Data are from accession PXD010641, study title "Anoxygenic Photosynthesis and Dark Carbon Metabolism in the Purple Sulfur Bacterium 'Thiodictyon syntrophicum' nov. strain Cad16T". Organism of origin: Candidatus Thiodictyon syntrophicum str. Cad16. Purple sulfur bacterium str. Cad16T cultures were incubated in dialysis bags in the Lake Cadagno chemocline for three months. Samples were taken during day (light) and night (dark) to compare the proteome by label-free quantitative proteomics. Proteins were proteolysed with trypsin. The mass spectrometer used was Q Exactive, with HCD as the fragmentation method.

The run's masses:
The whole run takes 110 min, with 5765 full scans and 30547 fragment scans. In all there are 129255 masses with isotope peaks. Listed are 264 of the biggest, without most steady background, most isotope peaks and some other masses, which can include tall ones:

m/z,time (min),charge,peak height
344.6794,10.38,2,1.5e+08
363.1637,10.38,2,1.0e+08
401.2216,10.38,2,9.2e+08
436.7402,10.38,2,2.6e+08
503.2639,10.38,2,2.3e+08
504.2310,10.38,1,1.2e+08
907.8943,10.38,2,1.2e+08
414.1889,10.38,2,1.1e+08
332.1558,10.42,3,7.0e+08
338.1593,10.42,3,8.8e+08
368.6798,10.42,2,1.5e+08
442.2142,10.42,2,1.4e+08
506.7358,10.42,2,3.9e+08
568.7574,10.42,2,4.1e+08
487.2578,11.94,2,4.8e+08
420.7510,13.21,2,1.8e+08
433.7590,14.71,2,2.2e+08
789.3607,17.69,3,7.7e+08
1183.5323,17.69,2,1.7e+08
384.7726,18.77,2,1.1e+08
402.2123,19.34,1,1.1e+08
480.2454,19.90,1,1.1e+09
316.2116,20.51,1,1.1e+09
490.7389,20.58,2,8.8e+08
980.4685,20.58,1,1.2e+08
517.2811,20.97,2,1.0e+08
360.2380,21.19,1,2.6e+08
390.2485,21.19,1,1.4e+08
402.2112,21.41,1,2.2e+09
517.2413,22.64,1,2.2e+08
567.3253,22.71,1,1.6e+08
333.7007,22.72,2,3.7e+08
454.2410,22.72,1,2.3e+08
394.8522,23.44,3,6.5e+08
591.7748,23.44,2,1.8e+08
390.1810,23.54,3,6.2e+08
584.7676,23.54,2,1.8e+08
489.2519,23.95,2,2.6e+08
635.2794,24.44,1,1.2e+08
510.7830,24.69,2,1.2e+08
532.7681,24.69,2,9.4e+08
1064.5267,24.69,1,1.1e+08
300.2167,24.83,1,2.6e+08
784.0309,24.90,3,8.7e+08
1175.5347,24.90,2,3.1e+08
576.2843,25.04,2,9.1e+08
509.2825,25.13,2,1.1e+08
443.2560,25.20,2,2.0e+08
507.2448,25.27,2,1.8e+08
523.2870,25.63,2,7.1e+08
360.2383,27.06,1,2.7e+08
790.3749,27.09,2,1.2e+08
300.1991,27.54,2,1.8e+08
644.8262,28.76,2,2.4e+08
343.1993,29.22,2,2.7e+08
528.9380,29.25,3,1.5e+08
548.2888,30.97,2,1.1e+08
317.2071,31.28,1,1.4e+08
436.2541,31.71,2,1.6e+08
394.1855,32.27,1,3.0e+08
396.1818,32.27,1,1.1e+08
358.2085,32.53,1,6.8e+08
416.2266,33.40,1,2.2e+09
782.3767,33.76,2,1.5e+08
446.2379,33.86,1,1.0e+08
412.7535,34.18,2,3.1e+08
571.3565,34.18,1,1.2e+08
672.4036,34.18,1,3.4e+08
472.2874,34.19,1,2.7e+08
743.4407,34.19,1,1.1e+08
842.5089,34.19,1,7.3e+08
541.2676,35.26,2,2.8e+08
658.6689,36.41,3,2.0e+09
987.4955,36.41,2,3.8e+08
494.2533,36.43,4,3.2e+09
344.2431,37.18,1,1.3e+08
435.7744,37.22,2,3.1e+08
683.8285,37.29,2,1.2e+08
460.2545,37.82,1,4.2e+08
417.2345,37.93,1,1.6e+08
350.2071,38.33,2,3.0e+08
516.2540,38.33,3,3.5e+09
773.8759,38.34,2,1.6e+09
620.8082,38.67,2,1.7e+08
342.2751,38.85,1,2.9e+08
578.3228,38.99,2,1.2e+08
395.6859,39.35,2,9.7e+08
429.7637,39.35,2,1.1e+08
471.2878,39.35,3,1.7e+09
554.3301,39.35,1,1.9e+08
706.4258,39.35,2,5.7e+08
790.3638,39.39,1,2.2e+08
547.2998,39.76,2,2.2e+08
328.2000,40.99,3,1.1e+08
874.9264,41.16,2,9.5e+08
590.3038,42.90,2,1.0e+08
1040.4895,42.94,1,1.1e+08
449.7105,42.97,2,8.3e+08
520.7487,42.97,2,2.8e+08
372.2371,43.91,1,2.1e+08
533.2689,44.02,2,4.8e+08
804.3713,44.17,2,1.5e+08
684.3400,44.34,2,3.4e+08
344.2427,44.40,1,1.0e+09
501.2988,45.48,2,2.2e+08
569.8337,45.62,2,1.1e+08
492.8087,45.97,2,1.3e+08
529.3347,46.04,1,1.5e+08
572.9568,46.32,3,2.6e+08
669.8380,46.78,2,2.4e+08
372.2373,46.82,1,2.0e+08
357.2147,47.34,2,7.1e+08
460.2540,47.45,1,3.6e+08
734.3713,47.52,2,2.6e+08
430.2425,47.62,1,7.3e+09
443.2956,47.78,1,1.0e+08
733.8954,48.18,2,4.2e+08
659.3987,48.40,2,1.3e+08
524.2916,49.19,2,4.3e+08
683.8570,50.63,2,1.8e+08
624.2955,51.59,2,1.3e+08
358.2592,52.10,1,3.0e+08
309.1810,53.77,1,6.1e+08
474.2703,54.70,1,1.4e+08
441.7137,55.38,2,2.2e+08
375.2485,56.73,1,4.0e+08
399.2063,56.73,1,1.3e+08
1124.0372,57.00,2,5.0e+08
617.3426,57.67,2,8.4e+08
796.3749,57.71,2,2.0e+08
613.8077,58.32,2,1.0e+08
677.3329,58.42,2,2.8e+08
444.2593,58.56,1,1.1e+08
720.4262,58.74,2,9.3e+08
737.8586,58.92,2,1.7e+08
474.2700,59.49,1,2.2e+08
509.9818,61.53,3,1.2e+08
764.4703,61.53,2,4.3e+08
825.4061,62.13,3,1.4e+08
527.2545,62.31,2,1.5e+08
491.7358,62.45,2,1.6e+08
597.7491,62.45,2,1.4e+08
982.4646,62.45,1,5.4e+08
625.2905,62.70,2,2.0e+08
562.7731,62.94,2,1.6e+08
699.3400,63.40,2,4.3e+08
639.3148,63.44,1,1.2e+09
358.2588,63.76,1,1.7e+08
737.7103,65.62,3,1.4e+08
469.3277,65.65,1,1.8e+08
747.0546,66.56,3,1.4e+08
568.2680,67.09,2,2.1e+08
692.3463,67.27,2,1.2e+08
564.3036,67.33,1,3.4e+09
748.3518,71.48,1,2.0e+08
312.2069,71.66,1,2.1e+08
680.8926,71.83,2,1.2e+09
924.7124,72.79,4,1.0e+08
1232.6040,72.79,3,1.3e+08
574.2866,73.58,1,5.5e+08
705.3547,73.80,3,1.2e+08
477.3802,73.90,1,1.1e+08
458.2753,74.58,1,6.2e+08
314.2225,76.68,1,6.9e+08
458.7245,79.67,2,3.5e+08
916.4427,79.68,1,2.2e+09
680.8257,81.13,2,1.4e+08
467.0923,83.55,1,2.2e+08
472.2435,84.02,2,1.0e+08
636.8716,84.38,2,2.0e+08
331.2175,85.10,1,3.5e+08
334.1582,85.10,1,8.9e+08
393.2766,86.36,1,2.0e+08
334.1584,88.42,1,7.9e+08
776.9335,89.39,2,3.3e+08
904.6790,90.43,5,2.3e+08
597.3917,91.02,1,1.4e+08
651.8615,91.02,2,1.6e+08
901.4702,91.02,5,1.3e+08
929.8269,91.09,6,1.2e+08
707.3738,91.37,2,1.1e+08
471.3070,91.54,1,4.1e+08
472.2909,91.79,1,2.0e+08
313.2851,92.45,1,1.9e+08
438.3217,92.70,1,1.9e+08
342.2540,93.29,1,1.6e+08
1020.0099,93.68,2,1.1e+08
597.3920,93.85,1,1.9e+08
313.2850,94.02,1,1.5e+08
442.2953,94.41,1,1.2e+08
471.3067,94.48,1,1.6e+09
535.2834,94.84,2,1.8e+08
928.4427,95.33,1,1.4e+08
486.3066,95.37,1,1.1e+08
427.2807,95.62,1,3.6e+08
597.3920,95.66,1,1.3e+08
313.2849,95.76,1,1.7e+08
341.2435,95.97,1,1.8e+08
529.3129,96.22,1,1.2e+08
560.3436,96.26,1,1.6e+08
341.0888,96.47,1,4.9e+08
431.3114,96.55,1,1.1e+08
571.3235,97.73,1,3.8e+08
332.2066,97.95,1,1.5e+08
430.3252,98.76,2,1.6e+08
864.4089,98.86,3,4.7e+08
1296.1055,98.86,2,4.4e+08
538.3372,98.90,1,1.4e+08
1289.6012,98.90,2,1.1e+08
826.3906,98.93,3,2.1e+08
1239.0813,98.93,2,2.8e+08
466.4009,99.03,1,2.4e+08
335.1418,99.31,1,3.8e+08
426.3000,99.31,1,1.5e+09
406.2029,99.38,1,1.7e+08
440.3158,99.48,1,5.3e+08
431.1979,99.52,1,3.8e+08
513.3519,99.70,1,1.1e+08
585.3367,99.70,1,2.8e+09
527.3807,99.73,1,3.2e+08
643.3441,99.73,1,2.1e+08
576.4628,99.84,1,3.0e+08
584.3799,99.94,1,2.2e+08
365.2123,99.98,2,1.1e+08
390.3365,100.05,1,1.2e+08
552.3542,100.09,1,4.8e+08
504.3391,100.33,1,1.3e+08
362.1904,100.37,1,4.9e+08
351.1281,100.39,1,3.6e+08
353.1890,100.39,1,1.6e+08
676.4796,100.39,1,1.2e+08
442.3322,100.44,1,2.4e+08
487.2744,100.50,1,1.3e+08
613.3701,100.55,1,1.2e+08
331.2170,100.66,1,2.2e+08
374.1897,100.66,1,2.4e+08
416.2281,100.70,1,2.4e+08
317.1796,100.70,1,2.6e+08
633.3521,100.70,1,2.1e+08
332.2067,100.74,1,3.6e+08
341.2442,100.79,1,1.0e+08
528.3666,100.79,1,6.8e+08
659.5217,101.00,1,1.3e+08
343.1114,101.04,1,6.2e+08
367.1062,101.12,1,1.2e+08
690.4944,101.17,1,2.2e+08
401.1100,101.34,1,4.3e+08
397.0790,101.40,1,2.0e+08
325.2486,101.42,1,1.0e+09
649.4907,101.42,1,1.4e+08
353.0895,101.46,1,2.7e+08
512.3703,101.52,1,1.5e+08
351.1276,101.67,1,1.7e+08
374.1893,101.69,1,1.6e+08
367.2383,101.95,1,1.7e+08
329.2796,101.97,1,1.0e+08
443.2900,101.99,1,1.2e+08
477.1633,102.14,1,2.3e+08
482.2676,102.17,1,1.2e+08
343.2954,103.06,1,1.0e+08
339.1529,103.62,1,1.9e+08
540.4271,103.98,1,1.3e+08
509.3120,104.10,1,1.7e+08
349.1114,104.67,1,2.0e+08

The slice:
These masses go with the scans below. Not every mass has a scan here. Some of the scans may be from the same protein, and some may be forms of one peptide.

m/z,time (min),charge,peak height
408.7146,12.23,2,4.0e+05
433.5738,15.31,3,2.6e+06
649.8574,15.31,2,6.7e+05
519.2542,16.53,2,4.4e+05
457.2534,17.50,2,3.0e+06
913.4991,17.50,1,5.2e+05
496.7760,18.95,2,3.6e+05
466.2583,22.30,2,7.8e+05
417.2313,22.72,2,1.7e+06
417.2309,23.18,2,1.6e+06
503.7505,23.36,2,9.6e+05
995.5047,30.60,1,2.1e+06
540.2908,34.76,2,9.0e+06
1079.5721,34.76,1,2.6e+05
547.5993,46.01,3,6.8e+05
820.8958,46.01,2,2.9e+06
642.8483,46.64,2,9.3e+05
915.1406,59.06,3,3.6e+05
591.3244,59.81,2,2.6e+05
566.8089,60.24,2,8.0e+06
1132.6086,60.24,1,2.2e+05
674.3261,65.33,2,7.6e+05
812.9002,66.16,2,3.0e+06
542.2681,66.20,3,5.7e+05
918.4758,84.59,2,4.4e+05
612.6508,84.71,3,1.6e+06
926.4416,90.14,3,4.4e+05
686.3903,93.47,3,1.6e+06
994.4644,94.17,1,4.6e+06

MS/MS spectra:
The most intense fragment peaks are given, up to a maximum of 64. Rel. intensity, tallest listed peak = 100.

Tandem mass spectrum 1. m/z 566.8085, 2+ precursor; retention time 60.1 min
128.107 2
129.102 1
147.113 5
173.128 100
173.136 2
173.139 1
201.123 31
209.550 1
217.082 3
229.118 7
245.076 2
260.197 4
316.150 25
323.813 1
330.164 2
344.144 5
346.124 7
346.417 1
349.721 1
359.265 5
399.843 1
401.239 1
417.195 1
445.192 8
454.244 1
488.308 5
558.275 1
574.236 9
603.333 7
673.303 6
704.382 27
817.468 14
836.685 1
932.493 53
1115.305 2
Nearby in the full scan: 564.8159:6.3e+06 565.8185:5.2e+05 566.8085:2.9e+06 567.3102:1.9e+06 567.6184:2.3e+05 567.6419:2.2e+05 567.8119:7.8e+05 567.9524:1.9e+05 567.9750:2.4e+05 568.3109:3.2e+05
Assigned peaks:
147.113 y1
260.197 y2
359.265 y3
488.308 y4
603.333 y5
704.382 y6
817.468 y7
932.493 y8
201.123 b2
316.150 b3
129.102 y1-H2O
173.128 a2
217.082 internal TD
229.118 internal LD
245.076 internal DE
330.164 internal DIT
344.144 internal DEV
346.124 internal TDE
445.192 internal DITD
Candidate: SLDITDEVIK 0.99
Source protein: Molecular chaperone Skp (THSYN_25455, A0A2K8UED1, Candidatus Thiodictyon)

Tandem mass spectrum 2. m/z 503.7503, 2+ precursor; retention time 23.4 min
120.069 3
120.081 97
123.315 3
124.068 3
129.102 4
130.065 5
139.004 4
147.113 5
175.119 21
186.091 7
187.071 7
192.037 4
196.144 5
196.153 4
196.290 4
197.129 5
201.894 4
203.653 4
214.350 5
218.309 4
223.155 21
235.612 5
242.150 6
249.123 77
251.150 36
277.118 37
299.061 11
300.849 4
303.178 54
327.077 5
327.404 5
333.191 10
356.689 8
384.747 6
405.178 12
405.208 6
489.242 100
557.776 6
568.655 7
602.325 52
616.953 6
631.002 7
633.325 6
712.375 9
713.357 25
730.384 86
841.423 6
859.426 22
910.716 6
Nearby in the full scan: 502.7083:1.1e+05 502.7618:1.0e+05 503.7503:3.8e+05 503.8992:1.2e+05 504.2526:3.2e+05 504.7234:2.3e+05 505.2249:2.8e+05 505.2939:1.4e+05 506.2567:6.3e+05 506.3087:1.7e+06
Assigned peaks:
175.119 y1
303.178 y2
489.242 y4
602.325 y5
730.384 y6
859.426 y7
277.118 b2
405.178 b3
712.375 y6-H2O
713.357 y6-NH3
356.689 y6-H2O^2+
841.423 y7-H2O
249.123 a2
187.071 internal GE
242.150 internal QI
120.081 immonium F
Candidate: FEQIGEQR 0.99
Source protein: DUF4351 domain-containing protein (THSYN_05710, A0A2K8U4K1, Candidatus Thiodictyon)

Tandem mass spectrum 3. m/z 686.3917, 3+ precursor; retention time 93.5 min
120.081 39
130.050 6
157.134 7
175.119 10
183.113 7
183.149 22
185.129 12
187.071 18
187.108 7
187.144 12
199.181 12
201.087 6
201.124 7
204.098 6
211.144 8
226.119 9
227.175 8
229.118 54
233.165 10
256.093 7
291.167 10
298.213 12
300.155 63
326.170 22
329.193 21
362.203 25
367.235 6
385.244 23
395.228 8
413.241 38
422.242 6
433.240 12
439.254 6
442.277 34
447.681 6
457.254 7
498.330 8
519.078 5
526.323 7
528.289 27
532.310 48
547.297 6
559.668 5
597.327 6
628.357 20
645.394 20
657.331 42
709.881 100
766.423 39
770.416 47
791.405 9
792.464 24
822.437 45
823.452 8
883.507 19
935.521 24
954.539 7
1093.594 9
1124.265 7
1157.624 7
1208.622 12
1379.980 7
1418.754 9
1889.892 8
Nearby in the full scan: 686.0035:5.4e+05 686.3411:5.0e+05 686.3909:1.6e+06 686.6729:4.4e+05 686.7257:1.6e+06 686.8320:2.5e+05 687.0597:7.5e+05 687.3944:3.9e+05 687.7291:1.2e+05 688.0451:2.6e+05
Assigned peaks:
175.119 y1
442.277 y4
628.357 y5
822.437 y7
935.521 y8
1093.594 y10
547.297 y10^2+
1208.622 y11
1418.754 y13
709.881 y13^2+
766.423 y14^2+
229.118 b2
300.155 b3
413.241 b4
526.323 b5
395.228 b4-H2O
201.124 a2
385.244 a4
498.330 a5
157.134 internal AL-CO
183.149 internal LP-CO
185.129 internal AL
187.071 internal DA
199.181 internal LL-CO
211.144 internal LP
227.175 internal LL
298.213 internal ALL
326.170 internal PLD
439.254 internal LPLD
597.327 internal PLDSAL
Candidate: LDALLLPLDSALGHWPAVR 0.99
Source protein: tRNA pseudouridine synthase B (truB, A0A2K8UGJ8, Candidatus Thiodictyon)

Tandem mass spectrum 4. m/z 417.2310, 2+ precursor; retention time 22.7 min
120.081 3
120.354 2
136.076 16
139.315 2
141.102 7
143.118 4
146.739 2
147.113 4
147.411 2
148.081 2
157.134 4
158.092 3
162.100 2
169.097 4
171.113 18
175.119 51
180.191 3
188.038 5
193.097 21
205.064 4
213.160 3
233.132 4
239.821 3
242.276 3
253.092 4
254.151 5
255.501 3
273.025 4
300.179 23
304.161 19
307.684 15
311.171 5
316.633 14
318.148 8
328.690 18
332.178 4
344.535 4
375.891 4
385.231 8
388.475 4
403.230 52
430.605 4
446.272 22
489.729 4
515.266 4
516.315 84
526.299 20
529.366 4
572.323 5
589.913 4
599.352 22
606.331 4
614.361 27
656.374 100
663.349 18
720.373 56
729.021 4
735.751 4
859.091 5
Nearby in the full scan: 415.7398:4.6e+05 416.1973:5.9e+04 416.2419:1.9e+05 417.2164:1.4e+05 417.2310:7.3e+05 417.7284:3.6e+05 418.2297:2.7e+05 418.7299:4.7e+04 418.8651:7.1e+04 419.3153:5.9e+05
Assigned peaks:
175.119 y1
304.161 y2
403.230 y3
516.315 y4
663.349 y5
332.178 y5^2+
720.373 y6
171.113 b2
318.148 b3
158.092 y1-NH3
599.352 y5-CH4SO
300.179 y5-CH4SO^2+
656.374 y6-CH4SO
254.151 b3-CH4SO
143.118 a2
385.231 precursor-CH4SO^2+
205.064 internal GM[+15.9949]
213.160 internal IV
Candidate: LGM[+15.9949]IVER 0.99
Source protein: Molecular chaperone Skp (THSYN_25455, A0A2K8UED1, Candidatus Thiodictyon)

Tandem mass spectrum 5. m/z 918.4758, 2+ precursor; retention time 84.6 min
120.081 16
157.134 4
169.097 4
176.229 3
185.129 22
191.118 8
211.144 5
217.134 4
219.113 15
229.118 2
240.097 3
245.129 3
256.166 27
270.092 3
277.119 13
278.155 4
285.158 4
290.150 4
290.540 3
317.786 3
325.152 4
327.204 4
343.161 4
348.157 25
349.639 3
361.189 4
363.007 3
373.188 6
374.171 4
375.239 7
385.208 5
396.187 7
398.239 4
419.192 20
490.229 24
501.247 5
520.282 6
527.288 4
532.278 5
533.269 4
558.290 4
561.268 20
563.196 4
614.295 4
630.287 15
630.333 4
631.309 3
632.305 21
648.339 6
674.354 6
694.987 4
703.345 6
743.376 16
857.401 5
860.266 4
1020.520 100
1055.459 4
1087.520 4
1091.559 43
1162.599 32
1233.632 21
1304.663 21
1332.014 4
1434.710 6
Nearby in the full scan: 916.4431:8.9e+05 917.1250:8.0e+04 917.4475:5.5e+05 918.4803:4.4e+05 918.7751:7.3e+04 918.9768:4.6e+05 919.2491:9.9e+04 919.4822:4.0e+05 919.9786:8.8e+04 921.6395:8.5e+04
Assigned peaks:
278.155 y2
520.282 y4
648.339 y5
1020.520 y8
1091.559 y9
1162.599 y10
1233.632 y11
1304.663 y12
185.129 b2
256.166 b3
532.278 b5
674.354 b7
630.333 y5-H2O
631.309 y5-NH3
157.134 a2
169.097 internal AP
191.118 internal AF-CO
217.134 internal PF-CO
219.113 internal AF
245.129 internal PF
277.119 internal FE
285.158 internal AAAA
290.150 internal AAF
343.161 internal EAAA
348.157 internal AFE
373.188 internal PFQ
419.192 internal AAFE
501.247 internal PFQQ
630.287 internal PFQQE
743.376 internal PFQQEL
120.081 immonium F
Candidate: IAAFEAAAAPFQQELMK 0.98
Source protein: Molecular chaperone Skp (THSYN_25455, A0A2K8UED1, Candidatus Thiodictyon)

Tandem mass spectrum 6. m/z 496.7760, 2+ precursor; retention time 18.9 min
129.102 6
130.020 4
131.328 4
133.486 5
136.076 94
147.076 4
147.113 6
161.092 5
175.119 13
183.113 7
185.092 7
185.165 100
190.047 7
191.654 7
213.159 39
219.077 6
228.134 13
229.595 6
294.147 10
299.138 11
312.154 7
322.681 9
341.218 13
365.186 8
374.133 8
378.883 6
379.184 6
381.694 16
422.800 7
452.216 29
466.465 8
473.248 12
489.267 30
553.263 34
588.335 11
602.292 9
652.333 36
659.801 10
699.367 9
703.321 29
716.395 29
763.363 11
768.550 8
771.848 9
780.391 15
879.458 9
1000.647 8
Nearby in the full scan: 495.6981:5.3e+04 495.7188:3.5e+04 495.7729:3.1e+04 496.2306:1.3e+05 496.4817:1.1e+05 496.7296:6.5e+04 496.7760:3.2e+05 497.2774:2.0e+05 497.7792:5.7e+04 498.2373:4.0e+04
Assigned peaks:
147.113 y1
294.147 y2
365.186 y3
452.216 y4
553.263 y5
652.333 y6
780.391 y7
879.458 y8
213.159 b2
341.218 b3
129.102 y1-H2O
489.267 y5-CH4SO
588.335 y6-CH4SO
716.395 y7-CH4SO
763.363 y7-NH3
381.694 y7-H2O^2+
185.165 a2
219.077 internal AM[+15.9949]
228.134 internal VQ
Candidate: LVQVTSAM[+15.9949]K 0.99
Source protein: Band 7 protein (THSYN_15525, A0A2K8U9E3, Candidatus Thiodictyon)

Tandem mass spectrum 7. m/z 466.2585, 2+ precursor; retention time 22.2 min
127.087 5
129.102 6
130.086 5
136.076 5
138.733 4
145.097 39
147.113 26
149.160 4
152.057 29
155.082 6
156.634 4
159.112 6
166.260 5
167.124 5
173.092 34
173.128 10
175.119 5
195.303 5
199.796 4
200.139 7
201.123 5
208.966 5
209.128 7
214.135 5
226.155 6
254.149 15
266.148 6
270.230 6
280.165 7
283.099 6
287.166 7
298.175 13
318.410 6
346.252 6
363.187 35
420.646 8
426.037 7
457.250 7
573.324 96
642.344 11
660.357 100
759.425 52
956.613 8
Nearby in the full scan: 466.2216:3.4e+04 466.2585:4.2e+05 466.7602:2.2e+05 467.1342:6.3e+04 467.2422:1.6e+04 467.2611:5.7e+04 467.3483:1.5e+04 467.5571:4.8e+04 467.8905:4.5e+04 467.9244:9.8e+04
Assigned peaks:
147.113 y1
363.187 y3
573.324 y5
287.166 y5^2+
660.357 y6
759.425 y7
173.092 b2
129.102 y1-H2O
130.086 y1-NH3
642.344 y6-H2O
155.082 b2-H2O
254.149 b3-H2O
145.097 a2
457.250 precursor-H2O^2+
173.128 internal TV-CO
201.123 internal TV
280.165 internal SPL-H2O
298.175 internal SPL
Candidate: ATVSPLSEK 0.99
Source protein: Band 7 protein (THSYN_15525, A0A2K8U9E3, Candidatus Thiodictyon)

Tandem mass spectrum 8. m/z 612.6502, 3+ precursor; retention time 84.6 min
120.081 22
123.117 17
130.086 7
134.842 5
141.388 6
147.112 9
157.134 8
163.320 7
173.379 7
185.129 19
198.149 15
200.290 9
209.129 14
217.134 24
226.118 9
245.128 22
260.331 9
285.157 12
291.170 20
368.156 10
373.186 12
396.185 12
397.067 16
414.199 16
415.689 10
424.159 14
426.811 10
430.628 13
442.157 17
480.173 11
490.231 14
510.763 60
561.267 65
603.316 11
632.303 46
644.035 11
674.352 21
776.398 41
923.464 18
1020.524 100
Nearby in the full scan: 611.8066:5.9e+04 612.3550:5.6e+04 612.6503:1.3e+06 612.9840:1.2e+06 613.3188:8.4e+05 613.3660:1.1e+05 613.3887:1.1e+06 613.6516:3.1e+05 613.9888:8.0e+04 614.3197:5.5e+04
The same neutral mass as scan 5, in a different charge state and at about the same time. The peaks in common include scan 5's b2, b7 and y8.
Assigned peaks:
147.112 y1
776.398 y6
923.464 y7
1020.524 y8
510.763 y8^2+
185.129 b2
603.316 b6
674.352 b7
130.086 y1-NH3
157.134 a2
217.134 internal PF-CO
245.128 internal PF
285.157 internal AAAA
373.186 internal PFQ
120.081 immonium F
Candidate: IAAFEAAAAPFQQELMK 0.90
Source protein: Molecular chaperone Skp (THSYN_25455, A0A2K8UED1, Candidatus Thiodictyon)

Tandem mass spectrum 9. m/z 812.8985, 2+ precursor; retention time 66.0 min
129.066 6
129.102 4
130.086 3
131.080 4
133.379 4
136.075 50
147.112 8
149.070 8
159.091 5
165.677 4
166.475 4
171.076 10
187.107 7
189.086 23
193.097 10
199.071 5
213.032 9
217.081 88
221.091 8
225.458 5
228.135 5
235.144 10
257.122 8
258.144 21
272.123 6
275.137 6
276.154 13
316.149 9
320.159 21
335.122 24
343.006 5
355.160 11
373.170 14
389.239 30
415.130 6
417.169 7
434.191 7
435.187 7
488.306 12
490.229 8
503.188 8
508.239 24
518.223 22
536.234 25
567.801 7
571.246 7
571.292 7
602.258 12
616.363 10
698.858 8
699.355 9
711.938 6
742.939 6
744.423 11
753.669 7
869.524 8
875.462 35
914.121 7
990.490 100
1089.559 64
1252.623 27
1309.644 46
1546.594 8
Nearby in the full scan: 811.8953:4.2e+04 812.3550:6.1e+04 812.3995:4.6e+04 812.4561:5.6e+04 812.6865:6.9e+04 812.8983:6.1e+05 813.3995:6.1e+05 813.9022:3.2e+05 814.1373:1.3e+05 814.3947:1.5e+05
Assigned peaks:
147.112 y1
276.154 y2
389.239 y3
488.306 y4
616.363 y5
744.423 y6
875.462 y7
990.490 y8
1089.559 y9
1252.623 y10
1309.644 y11
217.081 b2
316.149 b3
373.170 b4
536.234 b5
129.102 y1-H2O
130.086 y1-NH3
258.144 y2-H2O
199.071 b2-H2O
355.160 b4-H2O
518.223 b5-H2O
189.086 a2
508.239 a5
193.097 internal GY-CO
221.091 internal GY
228.135 internal QV
257.122 internal QQ
272.123 internal DVG
320.159 internal VGY
435.187 internal DVGY
503.188 internal DMQQ
136.075 immonium Y
Candidate: TDVGYVDMQQVIEK 0.99
Source protein: Molecular chaperone Skp (THSYN_25455, A0A2K8UED1, Candidatus Thiodictyon)

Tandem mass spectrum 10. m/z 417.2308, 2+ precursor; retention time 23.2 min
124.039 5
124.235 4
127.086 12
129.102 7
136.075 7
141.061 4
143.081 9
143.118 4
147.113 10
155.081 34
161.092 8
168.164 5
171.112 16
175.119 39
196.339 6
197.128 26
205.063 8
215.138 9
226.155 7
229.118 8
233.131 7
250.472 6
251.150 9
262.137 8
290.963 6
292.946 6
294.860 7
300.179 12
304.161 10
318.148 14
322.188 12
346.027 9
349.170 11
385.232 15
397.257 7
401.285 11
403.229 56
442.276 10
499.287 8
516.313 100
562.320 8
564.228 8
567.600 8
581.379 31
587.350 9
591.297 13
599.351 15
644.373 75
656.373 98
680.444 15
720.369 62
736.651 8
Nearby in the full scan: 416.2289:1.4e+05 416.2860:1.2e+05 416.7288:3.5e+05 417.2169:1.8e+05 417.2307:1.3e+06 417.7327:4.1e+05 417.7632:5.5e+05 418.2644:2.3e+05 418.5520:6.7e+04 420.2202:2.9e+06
Same precursor as scan 4. The peaks in common include that scan's b2, b3, y1, y2, y3, y4 and y6.
Assigned peaks:
175.119 y1
304.161 y2
403.229 y3
516.313 y4
720.369 y6
171.112 b2
318.148 b3
499.287 y4-NH3
599.351 y5-CH4SO
656.373 y6-CH4SO
143.118 a2
385.232 precursor-CH4SO^2+
Candidate: LGM[+15.9949]IVER 0.99
Source protein: Molecular chaperone Skp (THSYN_25455, A0A2K8UED1, Candidatus Thiodictyon)

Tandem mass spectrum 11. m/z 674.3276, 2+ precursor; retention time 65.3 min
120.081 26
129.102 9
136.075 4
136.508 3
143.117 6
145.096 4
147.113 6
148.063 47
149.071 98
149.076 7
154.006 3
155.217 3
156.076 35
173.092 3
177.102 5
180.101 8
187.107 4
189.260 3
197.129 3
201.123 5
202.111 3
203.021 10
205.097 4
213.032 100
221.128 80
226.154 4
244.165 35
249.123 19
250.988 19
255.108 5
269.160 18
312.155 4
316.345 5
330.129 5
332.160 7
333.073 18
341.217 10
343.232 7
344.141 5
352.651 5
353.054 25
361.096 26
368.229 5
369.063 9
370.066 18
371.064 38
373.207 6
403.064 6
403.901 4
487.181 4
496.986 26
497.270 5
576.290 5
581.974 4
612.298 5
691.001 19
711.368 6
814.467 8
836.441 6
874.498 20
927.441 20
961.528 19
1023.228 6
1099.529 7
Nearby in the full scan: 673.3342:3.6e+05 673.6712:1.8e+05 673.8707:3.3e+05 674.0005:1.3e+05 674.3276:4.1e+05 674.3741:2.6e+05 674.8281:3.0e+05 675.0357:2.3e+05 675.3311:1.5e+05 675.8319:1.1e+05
Assigned peaks:
156.076 y1
269.160 y2
368.229 y3
497.270 y4
612.298 y5
711.368 y6
927.441 y8
1099.529 y10
249.123 b2
332.160 b3-H2O
221.128 a2
330.129 internal DVD
120.081 immonium F
Candidate: TFTATDVDEVLH 0.99
Source protein: DUF4351 domain-containing protein (THSYN_05710, A0A2K8U4K1, Candidatus Thiodictyon)

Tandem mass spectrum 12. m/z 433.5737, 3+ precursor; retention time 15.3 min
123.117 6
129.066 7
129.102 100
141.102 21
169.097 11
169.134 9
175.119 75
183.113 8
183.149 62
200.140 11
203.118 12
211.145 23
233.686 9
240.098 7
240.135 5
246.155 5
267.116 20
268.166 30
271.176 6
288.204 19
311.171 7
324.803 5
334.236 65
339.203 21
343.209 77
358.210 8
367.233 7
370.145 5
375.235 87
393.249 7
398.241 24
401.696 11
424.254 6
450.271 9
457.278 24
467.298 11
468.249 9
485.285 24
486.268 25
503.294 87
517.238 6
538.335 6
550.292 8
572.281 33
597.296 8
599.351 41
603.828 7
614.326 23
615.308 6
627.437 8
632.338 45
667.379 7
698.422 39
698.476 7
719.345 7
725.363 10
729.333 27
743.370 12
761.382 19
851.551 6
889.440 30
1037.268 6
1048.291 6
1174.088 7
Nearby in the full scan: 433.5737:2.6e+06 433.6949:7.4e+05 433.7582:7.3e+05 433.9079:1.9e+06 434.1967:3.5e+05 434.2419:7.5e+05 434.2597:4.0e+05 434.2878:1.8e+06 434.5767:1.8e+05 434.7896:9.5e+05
Assigned peaks:
175.119 y1
288.204 y2
375.235 y3
503.294 y4
632.338 y5
761.382 y6
889.440 y8
550.292 y10^2+
200.140 b2
467.298 b5
538.335 b6
667.379 b7
271.176 y2-NH3
358.210 y3-NH3
485.285 y4-H2O
486.268 y4-NH3
615.308 y5-NH3
743.370 y6-H2O
183.113 b2-NH3
393.249 b4-NH3
450.271 b5-NH3
468.249 internal PIGAE
Candidate: AKPIGAEEQSIR 0.98
Source protein: Molecular chaperone Skp (THSYN_25455, A0A2K8UED1, Candidatus Thiodictyon)
Likely also present: APVAAPAAAK (2+), giving b2 169.097, b3 268.166, b4 339.203, y5 457.278, y7 599.351, y8 698.422

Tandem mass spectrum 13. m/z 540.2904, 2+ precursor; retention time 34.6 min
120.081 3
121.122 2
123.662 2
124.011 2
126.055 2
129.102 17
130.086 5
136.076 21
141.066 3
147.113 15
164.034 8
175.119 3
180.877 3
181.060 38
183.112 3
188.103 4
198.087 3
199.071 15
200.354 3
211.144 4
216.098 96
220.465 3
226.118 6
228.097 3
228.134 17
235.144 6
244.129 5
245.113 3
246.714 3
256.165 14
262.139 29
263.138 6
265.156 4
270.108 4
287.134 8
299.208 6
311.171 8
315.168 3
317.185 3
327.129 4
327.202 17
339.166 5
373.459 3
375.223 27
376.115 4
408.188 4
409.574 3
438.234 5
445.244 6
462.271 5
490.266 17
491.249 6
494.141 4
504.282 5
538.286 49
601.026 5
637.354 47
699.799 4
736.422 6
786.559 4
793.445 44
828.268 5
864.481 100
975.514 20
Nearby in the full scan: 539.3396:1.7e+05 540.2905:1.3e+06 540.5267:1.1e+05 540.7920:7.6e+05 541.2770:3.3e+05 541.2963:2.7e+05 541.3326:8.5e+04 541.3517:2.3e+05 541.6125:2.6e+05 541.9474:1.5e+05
Assigned peaks:
147.113 y1
262.139 y2
375.223 y3
538.286 y4
637.354 y5
736.422 y6
793.445 y7
864.481 y8
216.098 b2
287.134 b3
129.102 y1-H2O
130.086 y1-NH3
244.129 y2-H2O
245.113 y2-NH3
975.514 y9-NH3
198.087 b2-H2O
199.071 b2-NH3
270.108 b3-NH3
327.129 b4-NH3
188.103 a2
228.134 internal AGV
235.144 internal VY-CO
256.165 internal GVV
263.138 internal VY
327.202 internal AGVV
491.249 internal VYLD
136.076 immonium Y
Candidate: SQAGVVYLDK 0.99
Source protein: Molecular chaperone Skp (THSYN_25455, A0A2K8UED1, Candidatus Thiodictyon)

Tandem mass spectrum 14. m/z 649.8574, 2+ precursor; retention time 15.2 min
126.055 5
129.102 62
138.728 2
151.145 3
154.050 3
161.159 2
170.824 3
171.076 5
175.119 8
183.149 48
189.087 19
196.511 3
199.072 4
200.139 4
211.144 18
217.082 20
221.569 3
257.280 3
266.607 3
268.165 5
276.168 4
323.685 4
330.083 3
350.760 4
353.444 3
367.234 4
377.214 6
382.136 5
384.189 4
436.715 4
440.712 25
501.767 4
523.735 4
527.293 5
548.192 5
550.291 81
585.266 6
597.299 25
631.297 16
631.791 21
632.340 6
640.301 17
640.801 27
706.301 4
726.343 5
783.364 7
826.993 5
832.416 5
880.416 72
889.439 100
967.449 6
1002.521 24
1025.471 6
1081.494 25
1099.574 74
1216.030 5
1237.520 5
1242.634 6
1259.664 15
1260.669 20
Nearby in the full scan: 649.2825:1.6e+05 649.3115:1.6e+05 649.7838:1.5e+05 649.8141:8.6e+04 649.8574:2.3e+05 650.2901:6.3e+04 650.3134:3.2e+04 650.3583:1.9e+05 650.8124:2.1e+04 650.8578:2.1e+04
Same neutral mass as scan 12, in a different charge state and at about the same time. Recurring here: scan 12's b2, y1, y5, y8 and y10^2+.
Assigned peaks:
175.119 y1
632.340 y5
832.416 y7
889.439 y8
1002.521 y9
501.767 y9^2+
1099.574 y10
550.291 y10^2+
200.139 b2
268.165 internal PIG
Candidate: AKPIGAEEQSIR 0.99
Source protein: Molecular chaperone Skp (THSYN_25455, A0A2K8UED1, Candidatus Thiodictyon)

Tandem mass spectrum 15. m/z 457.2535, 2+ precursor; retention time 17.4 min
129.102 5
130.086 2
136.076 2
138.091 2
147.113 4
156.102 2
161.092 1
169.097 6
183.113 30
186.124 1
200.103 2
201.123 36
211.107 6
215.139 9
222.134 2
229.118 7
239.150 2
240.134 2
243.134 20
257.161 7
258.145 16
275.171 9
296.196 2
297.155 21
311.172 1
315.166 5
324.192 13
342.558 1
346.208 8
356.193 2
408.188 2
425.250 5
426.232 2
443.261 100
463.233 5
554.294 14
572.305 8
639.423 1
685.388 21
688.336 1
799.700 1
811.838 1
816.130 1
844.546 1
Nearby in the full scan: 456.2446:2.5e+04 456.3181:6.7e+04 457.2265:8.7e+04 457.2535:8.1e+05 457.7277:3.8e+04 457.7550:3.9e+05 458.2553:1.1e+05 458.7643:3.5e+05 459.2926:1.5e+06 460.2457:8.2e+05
Assigned peaks:
147.113 y1
275.171 y2
346.208 y3
443.261 y4
222.134 y4^2+
572.305 y5
685.388 y6
229.118 b2
129.102 y1-H2O
130.086 y1-NH3
257.161 y2-H2O
258.145 y2-NH3
425.250 y4-H2O
426.232 y4-NH3
554.294 y5-H2O
211.107 b2-H2O
324.192 b3-H2O
201.123 a2
169.097 internal PA
200.103 internal AQ
215.139 internal LE-CO
243.134 internal LE
297.155 internal PAQ
Candidate: EVLEPAQK 0.99
Source protein: Molecular chaperone Skp (THSYN_25455, A0A2K8UED1, Candidatus Thiodictyon)

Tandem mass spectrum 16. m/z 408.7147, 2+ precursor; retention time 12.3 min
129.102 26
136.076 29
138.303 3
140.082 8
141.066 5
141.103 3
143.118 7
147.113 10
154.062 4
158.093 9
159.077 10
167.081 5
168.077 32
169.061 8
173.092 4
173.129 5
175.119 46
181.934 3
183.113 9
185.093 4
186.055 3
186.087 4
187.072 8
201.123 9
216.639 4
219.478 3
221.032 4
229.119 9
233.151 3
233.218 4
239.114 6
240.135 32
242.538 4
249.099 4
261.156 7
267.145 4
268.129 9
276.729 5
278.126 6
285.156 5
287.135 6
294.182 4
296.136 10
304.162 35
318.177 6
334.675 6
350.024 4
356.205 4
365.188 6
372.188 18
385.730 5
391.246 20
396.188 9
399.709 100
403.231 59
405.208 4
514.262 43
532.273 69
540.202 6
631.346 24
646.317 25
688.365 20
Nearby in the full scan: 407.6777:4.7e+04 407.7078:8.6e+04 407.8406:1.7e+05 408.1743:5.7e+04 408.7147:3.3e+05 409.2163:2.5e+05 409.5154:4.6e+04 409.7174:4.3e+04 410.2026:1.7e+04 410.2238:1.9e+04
Assigned peaks:
175.119 y1
304.162 y2
403.231 y3
532.273 y4
631.346 y5
688.365 y6
186.087 b2
285.156 b3
287.135 y2-NH3
514.262 y4-H2O
168.077 b2-H2O
169.061 b2-NH3
267.145 b3-H2O
268.129 b3-NH3
396.188 b4-H2O
158.093 a2
399.709 precursor-H2O^2+
201.123 internal VE-CO
229.119 internal VE
Candidate: QGVEVER 0.99
Source protein: tRNA pseudouridine synthase B (truB, A0A2K8UGJ8, Candidatus Thiodictyon)

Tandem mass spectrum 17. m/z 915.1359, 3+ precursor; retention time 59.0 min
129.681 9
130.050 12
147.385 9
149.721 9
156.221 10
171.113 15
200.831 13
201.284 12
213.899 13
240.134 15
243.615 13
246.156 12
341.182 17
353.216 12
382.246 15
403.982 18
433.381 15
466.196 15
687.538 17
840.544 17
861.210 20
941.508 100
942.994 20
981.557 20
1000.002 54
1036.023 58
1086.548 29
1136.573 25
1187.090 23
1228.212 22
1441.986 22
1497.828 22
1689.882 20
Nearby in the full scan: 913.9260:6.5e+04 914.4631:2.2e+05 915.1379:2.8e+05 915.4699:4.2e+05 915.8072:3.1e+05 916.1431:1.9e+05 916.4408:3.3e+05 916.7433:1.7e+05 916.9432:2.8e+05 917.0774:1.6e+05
Assigned peaks:
246.156 y2
941.508 y9
1497.828 y14
1136.573 y22^2+
1187.090 y23^2+
171.113 b2
353.216 b4-H2O
Candidate: LGVTTTTADAEGEVVETKPVVGVDEAR 0.90
Source protein: tRNA pseudouridine synthase B (truB, A0A2K8UGJ8, Candidatus Thiodictyon)

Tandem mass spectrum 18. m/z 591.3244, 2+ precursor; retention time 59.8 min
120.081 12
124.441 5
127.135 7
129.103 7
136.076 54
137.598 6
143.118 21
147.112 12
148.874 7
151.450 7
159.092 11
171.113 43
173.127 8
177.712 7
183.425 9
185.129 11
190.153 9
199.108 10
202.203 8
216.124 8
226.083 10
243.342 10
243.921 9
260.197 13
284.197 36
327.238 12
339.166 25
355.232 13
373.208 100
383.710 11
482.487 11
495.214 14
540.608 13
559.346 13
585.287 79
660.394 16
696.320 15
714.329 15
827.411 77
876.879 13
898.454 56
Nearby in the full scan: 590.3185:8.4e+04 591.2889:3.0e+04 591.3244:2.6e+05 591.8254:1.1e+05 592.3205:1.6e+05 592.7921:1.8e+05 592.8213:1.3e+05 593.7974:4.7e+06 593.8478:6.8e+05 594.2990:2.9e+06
Assigned peaks:
147.112 y1
373.208 y3
585.287 y5
714.329 y6
827.411 y7
898.454 y8
171.113 b2
284.197 b3
355.232 b4
129.103 y1-H2O
696.320 y6-H2O
143.118 a2
327.238 a4
185.129 internal LA
Candidate: GLLALEPDPEK 0.99
Source protein: DUF4351 domain-containing protein (THSYN_05710, A0A2K8U4K1, Candidatus Thiodictyon)

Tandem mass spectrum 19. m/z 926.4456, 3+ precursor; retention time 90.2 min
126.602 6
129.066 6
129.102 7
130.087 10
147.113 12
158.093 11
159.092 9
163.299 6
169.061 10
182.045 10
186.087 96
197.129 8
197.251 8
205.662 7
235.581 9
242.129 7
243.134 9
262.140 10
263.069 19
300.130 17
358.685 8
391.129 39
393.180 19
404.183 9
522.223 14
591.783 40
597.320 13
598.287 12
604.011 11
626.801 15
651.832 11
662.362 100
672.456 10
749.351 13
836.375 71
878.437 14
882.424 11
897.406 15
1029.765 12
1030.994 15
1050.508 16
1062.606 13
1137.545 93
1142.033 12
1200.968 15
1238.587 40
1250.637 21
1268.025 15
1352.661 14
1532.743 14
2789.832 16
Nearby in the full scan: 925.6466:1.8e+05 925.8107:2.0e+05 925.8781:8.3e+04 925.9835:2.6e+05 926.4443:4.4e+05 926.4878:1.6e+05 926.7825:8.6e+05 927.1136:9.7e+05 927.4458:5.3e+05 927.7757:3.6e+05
Assigned peaks:
147.113 y1
262.140 y2
393.180 y3
522.223 y4
749.351 y6
836.375 y7
1050.508 y9
1137.545 y10
1250.637 y11
186.087 b2
300.130 b3
897.406 b9
129.102 y1-H2O
130.087 y1-NH3
169.061 b2-NH3
158.093 a2
243.134 internal LE
598.287 internal PDGSLQ
Candidate: NANPDGSLQANVASSTISTLSNLEMDK 0.90
Source protein: Band 7 protein (THSYN_15525, A0A2K8U9E3, Candidatus Thiodictyon)

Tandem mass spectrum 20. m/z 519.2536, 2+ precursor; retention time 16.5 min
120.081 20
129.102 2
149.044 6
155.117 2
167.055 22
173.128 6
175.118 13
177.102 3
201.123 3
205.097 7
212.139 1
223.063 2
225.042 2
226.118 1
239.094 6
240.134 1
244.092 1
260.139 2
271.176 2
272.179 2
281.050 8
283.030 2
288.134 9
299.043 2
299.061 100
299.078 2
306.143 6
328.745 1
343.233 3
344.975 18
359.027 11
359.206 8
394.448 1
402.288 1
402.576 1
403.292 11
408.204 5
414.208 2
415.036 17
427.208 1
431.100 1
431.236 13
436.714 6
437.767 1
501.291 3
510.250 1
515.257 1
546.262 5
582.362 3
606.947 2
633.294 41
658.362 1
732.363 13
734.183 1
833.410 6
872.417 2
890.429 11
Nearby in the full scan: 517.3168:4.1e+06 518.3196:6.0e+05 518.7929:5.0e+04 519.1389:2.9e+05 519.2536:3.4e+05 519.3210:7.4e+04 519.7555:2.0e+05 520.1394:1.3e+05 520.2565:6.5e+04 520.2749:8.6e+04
Assigned peaks:
175.118 y1
431.236 y3
546.262 y4
633.294 y5
732.363 y6
833.410 y7
890.429 y8
205.097 b2
306.143 b3
414.208 y3-NH3
408.204 y7-H2O^2+
872.417 y8-H2O
436.714 y8-H2O^2+
288.134 b3-H2O
177.102 a2
510.250 precursor-H2O^2+
120.081 immonium F
Candidate: FGTVSDQQR 0.99
Source protein: DUF4351 domain-containing protein (THSYN_05710, A0A2K8U4K1, Candidatus Thiodictyon)

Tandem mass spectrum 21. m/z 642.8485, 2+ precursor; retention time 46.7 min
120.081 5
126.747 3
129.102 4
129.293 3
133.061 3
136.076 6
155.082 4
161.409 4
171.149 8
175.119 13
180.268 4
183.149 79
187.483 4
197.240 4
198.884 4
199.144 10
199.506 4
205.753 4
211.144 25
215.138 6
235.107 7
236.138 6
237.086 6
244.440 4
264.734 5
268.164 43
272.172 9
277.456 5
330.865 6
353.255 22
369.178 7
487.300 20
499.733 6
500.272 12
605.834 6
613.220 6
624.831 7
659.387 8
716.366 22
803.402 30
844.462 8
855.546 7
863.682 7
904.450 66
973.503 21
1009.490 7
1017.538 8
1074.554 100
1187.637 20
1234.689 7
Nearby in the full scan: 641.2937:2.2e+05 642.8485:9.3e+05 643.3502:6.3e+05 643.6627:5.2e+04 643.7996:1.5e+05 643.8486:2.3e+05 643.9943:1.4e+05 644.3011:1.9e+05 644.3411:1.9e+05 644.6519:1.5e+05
Assigned peaks:
175.119 y1
487.300 y4
716.366 y6
803.402 y7
904.450 y8
1017.538 y9
1074.554 y10
1187.637 y11
211.144 b2
268.164 b3
183.149 a2
215.138 internal LT
Candidate: PLGLTSNDALQR 0.99
Source protein: tRNA pseudouridine synthase B (truB, A0A2K8UGJ8, Candidatus Thiodictyon)

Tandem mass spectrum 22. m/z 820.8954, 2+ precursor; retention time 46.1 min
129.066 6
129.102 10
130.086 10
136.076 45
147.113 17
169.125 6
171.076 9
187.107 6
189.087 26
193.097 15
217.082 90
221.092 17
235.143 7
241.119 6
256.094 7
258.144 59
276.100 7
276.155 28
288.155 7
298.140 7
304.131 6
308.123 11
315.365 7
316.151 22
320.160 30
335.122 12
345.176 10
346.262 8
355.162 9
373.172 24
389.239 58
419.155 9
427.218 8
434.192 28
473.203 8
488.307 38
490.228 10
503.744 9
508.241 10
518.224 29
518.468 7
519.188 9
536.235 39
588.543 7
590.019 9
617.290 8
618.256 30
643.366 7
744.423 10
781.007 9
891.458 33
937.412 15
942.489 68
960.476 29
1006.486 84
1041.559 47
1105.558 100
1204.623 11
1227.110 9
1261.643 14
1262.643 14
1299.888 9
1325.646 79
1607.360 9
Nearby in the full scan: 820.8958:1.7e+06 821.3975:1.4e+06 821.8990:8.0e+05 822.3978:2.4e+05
Compared with scan 9, the neutral mass is about 15.99 Da heavier. Shared peaks include scan 9's b3, b4, b5, y1, y2, y3, y4 and y6. Shifted by that mass: scan 9's y7 to 891.458, y8 to 1006.486, y9 to 1105.558, y11 to 1325.646.
Assigned peaks:
147.113 y1
276.155 y2
389.239 y3
488.307 y4
744.423 y6
891.458 y7
1006.486 y8
503.744 y8^2+
1105.558 y9
1325.646 y11
217.082 b2
316.151 b3
373.172 b4
536.235 b5
129.102 y1-H2O
130.086 y1-NH3
258.144 y2-H2O
942.489 y8-CH4SO
1041.559 y9-CH4SO
1204.623 y10-CH4SO
1261.643 y11-CH4SO
298.140 b3-H2O
355.162 b4-H2O
518.224 b5-H2O
617.290 b6-H2O
189.087 a2
288.155 a3
345.176 a4
508.241 a5
193.097 internal GY-CO
221.092 internal GY
276.100 internal M[+15.9949]Q
320.160 internal VGY
519.188 internal DM[+15.9949]QQ
136.076 immonium Y
1262.643 y11-CH4SO isotope
Candidate: TDVGYVDM[+15.9949]QQVIEK 0.99
Source protein: Molecular chaperone Skp (THSYN_25455, A0A2K8UED1, Candidatus Thiodictyon)

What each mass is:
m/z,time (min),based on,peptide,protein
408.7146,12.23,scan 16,QGVEVER,truB
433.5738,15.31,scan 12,AKPIGAEEQSIR,Molecular chaperone Skp (A0A2K8UED1)
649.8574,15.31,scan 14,AKPIGAEEQSIR,Molecular chaperone Skp (A0A2K8UED1)
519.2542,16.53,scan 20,FGTVSDQQR,DUF4351 domain-containing protein (A0A2K8U4K1)
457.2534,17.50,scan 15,EVLEPAQK,Molecular chaperone Skp (A0A2K8UED1)
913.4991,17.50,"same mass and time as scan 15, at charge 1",EVLEPAQK,Molecular chaperone Skp (A0A2K8UED1)
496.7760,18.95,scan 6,LVQVTSAM[+15.9949]K,Band 7 protein (A0A2K8U9E3)
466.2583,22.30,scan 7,ATVSPLSEK,Band 7 protein (A0A2K8U9E3)
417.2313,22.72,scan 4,LGM[+15.9949]IVER,Molecular chaperone Skp (A0A2K8UED1)
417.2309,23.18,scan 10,LGM[+15.9949]IVER,Molecular chaperone Skp (A0A2K8UED1)
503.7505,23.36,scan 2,FEQIGEQR,DUF4351 domain-containing protein (A0A2K8U4K1)
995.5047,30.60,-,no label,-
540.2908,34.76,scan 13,SQAGVVYLDK,Molecular chaperone Skp (A0A2K8UED1)
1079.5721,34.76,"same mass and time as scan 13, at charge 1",SQAGVVYLDK,Molecular chaperone Skp (A0A2K8UED1)
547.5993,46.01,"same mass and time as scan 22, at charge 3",TDVGYVDM[+15.9949]QQVIEK,Molecular chaperone Skp (A0A2K8UED1)
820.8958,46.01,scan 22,TDVGYVDM[+15.9949]QQVIEK,Molecular chaperone Skp (A0A2K8UED1)
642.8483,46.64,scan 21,PLGLTSNDALQR,truB
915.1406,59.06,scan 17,LGVTTTTADAEGEVVETKPVVGVDEAR,truB
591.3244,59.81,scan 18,GLLALEPDPEK,DUF4351 domain-containing protein (A0A2K8U4K1)
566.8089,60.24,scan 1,SLDITDEVIK,Molecular chaperone Skp (A0A2K8UED1)
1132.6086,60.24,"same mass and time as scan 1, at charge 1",SLDITDEVIK,Molecular chaperone Skp (A0A2K8UED1)
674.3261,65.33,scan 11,TFTATDVDEVLH,DUF4351 domain-containing protein (A0A2K8U4K1)
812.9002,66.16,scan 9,TDVGYVDMQQVIEK,Molecular chaperone Skp (A0A2K8UED1)
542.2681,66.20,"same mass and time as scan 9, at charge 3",TDVGYVDMQQVIEK,Molecular chaperone Skp (A0A2K8UED1)
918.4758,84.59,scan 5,IAAFEAAAAPFQQELMK,Molecular chaperone Skp (A0A2K8UED1)
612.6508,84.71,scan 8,IAAFEAAAAPFQQELMK,Molecular chaperone Skp (A0A2K8UED1)
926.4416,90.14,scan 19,NANPDGSLQANVASSTISTLSNLEMDK,Band 7 protein (A0A2K8U9E3)
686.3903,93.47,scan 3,LDALLLPLDSALGHWPAVR,truB
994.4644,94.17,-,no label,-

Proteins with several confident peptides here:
- Scans 1, 4, 5, 8, 9, 10, 12, 13, 14, 15 and 22: 7 peptides of Molecular chaperone Skp (THSYN_25455, A0A2K8UED1, Candidatus Thiodictyon). These scans cover residues 23-36, 55-66, 95-111, 119-126 and 137-163 of its 170 residues.
- Scans 2, 11, 18 and 20: 4 peptides of DUF4351 domain-containing protein (THSYN_05710, A0A2K8U4K1, Candidatus Thiodictyon). These scans cover residues 180-190, 230-237, 255-263 and 281-292 of its 292 residues.
- Scans 3, 16, 17 and 21: 4 peptides of tRNA pseudouridine synthase B (truB, A0A2K8UGJ8, Candidatus Thiodictyon). These scans cover residues 21-32, 83-109, 144-150 and 236-254 of its 307 residues.
- Scans 6, 7 and 19: 3 peptides of Band 7 protein (THSYN_15525, A0A2K8U9E3, Candidatus Thiodictyon). These scans cover residues 124-150, 164-172 and 204-212 of its 323 residues.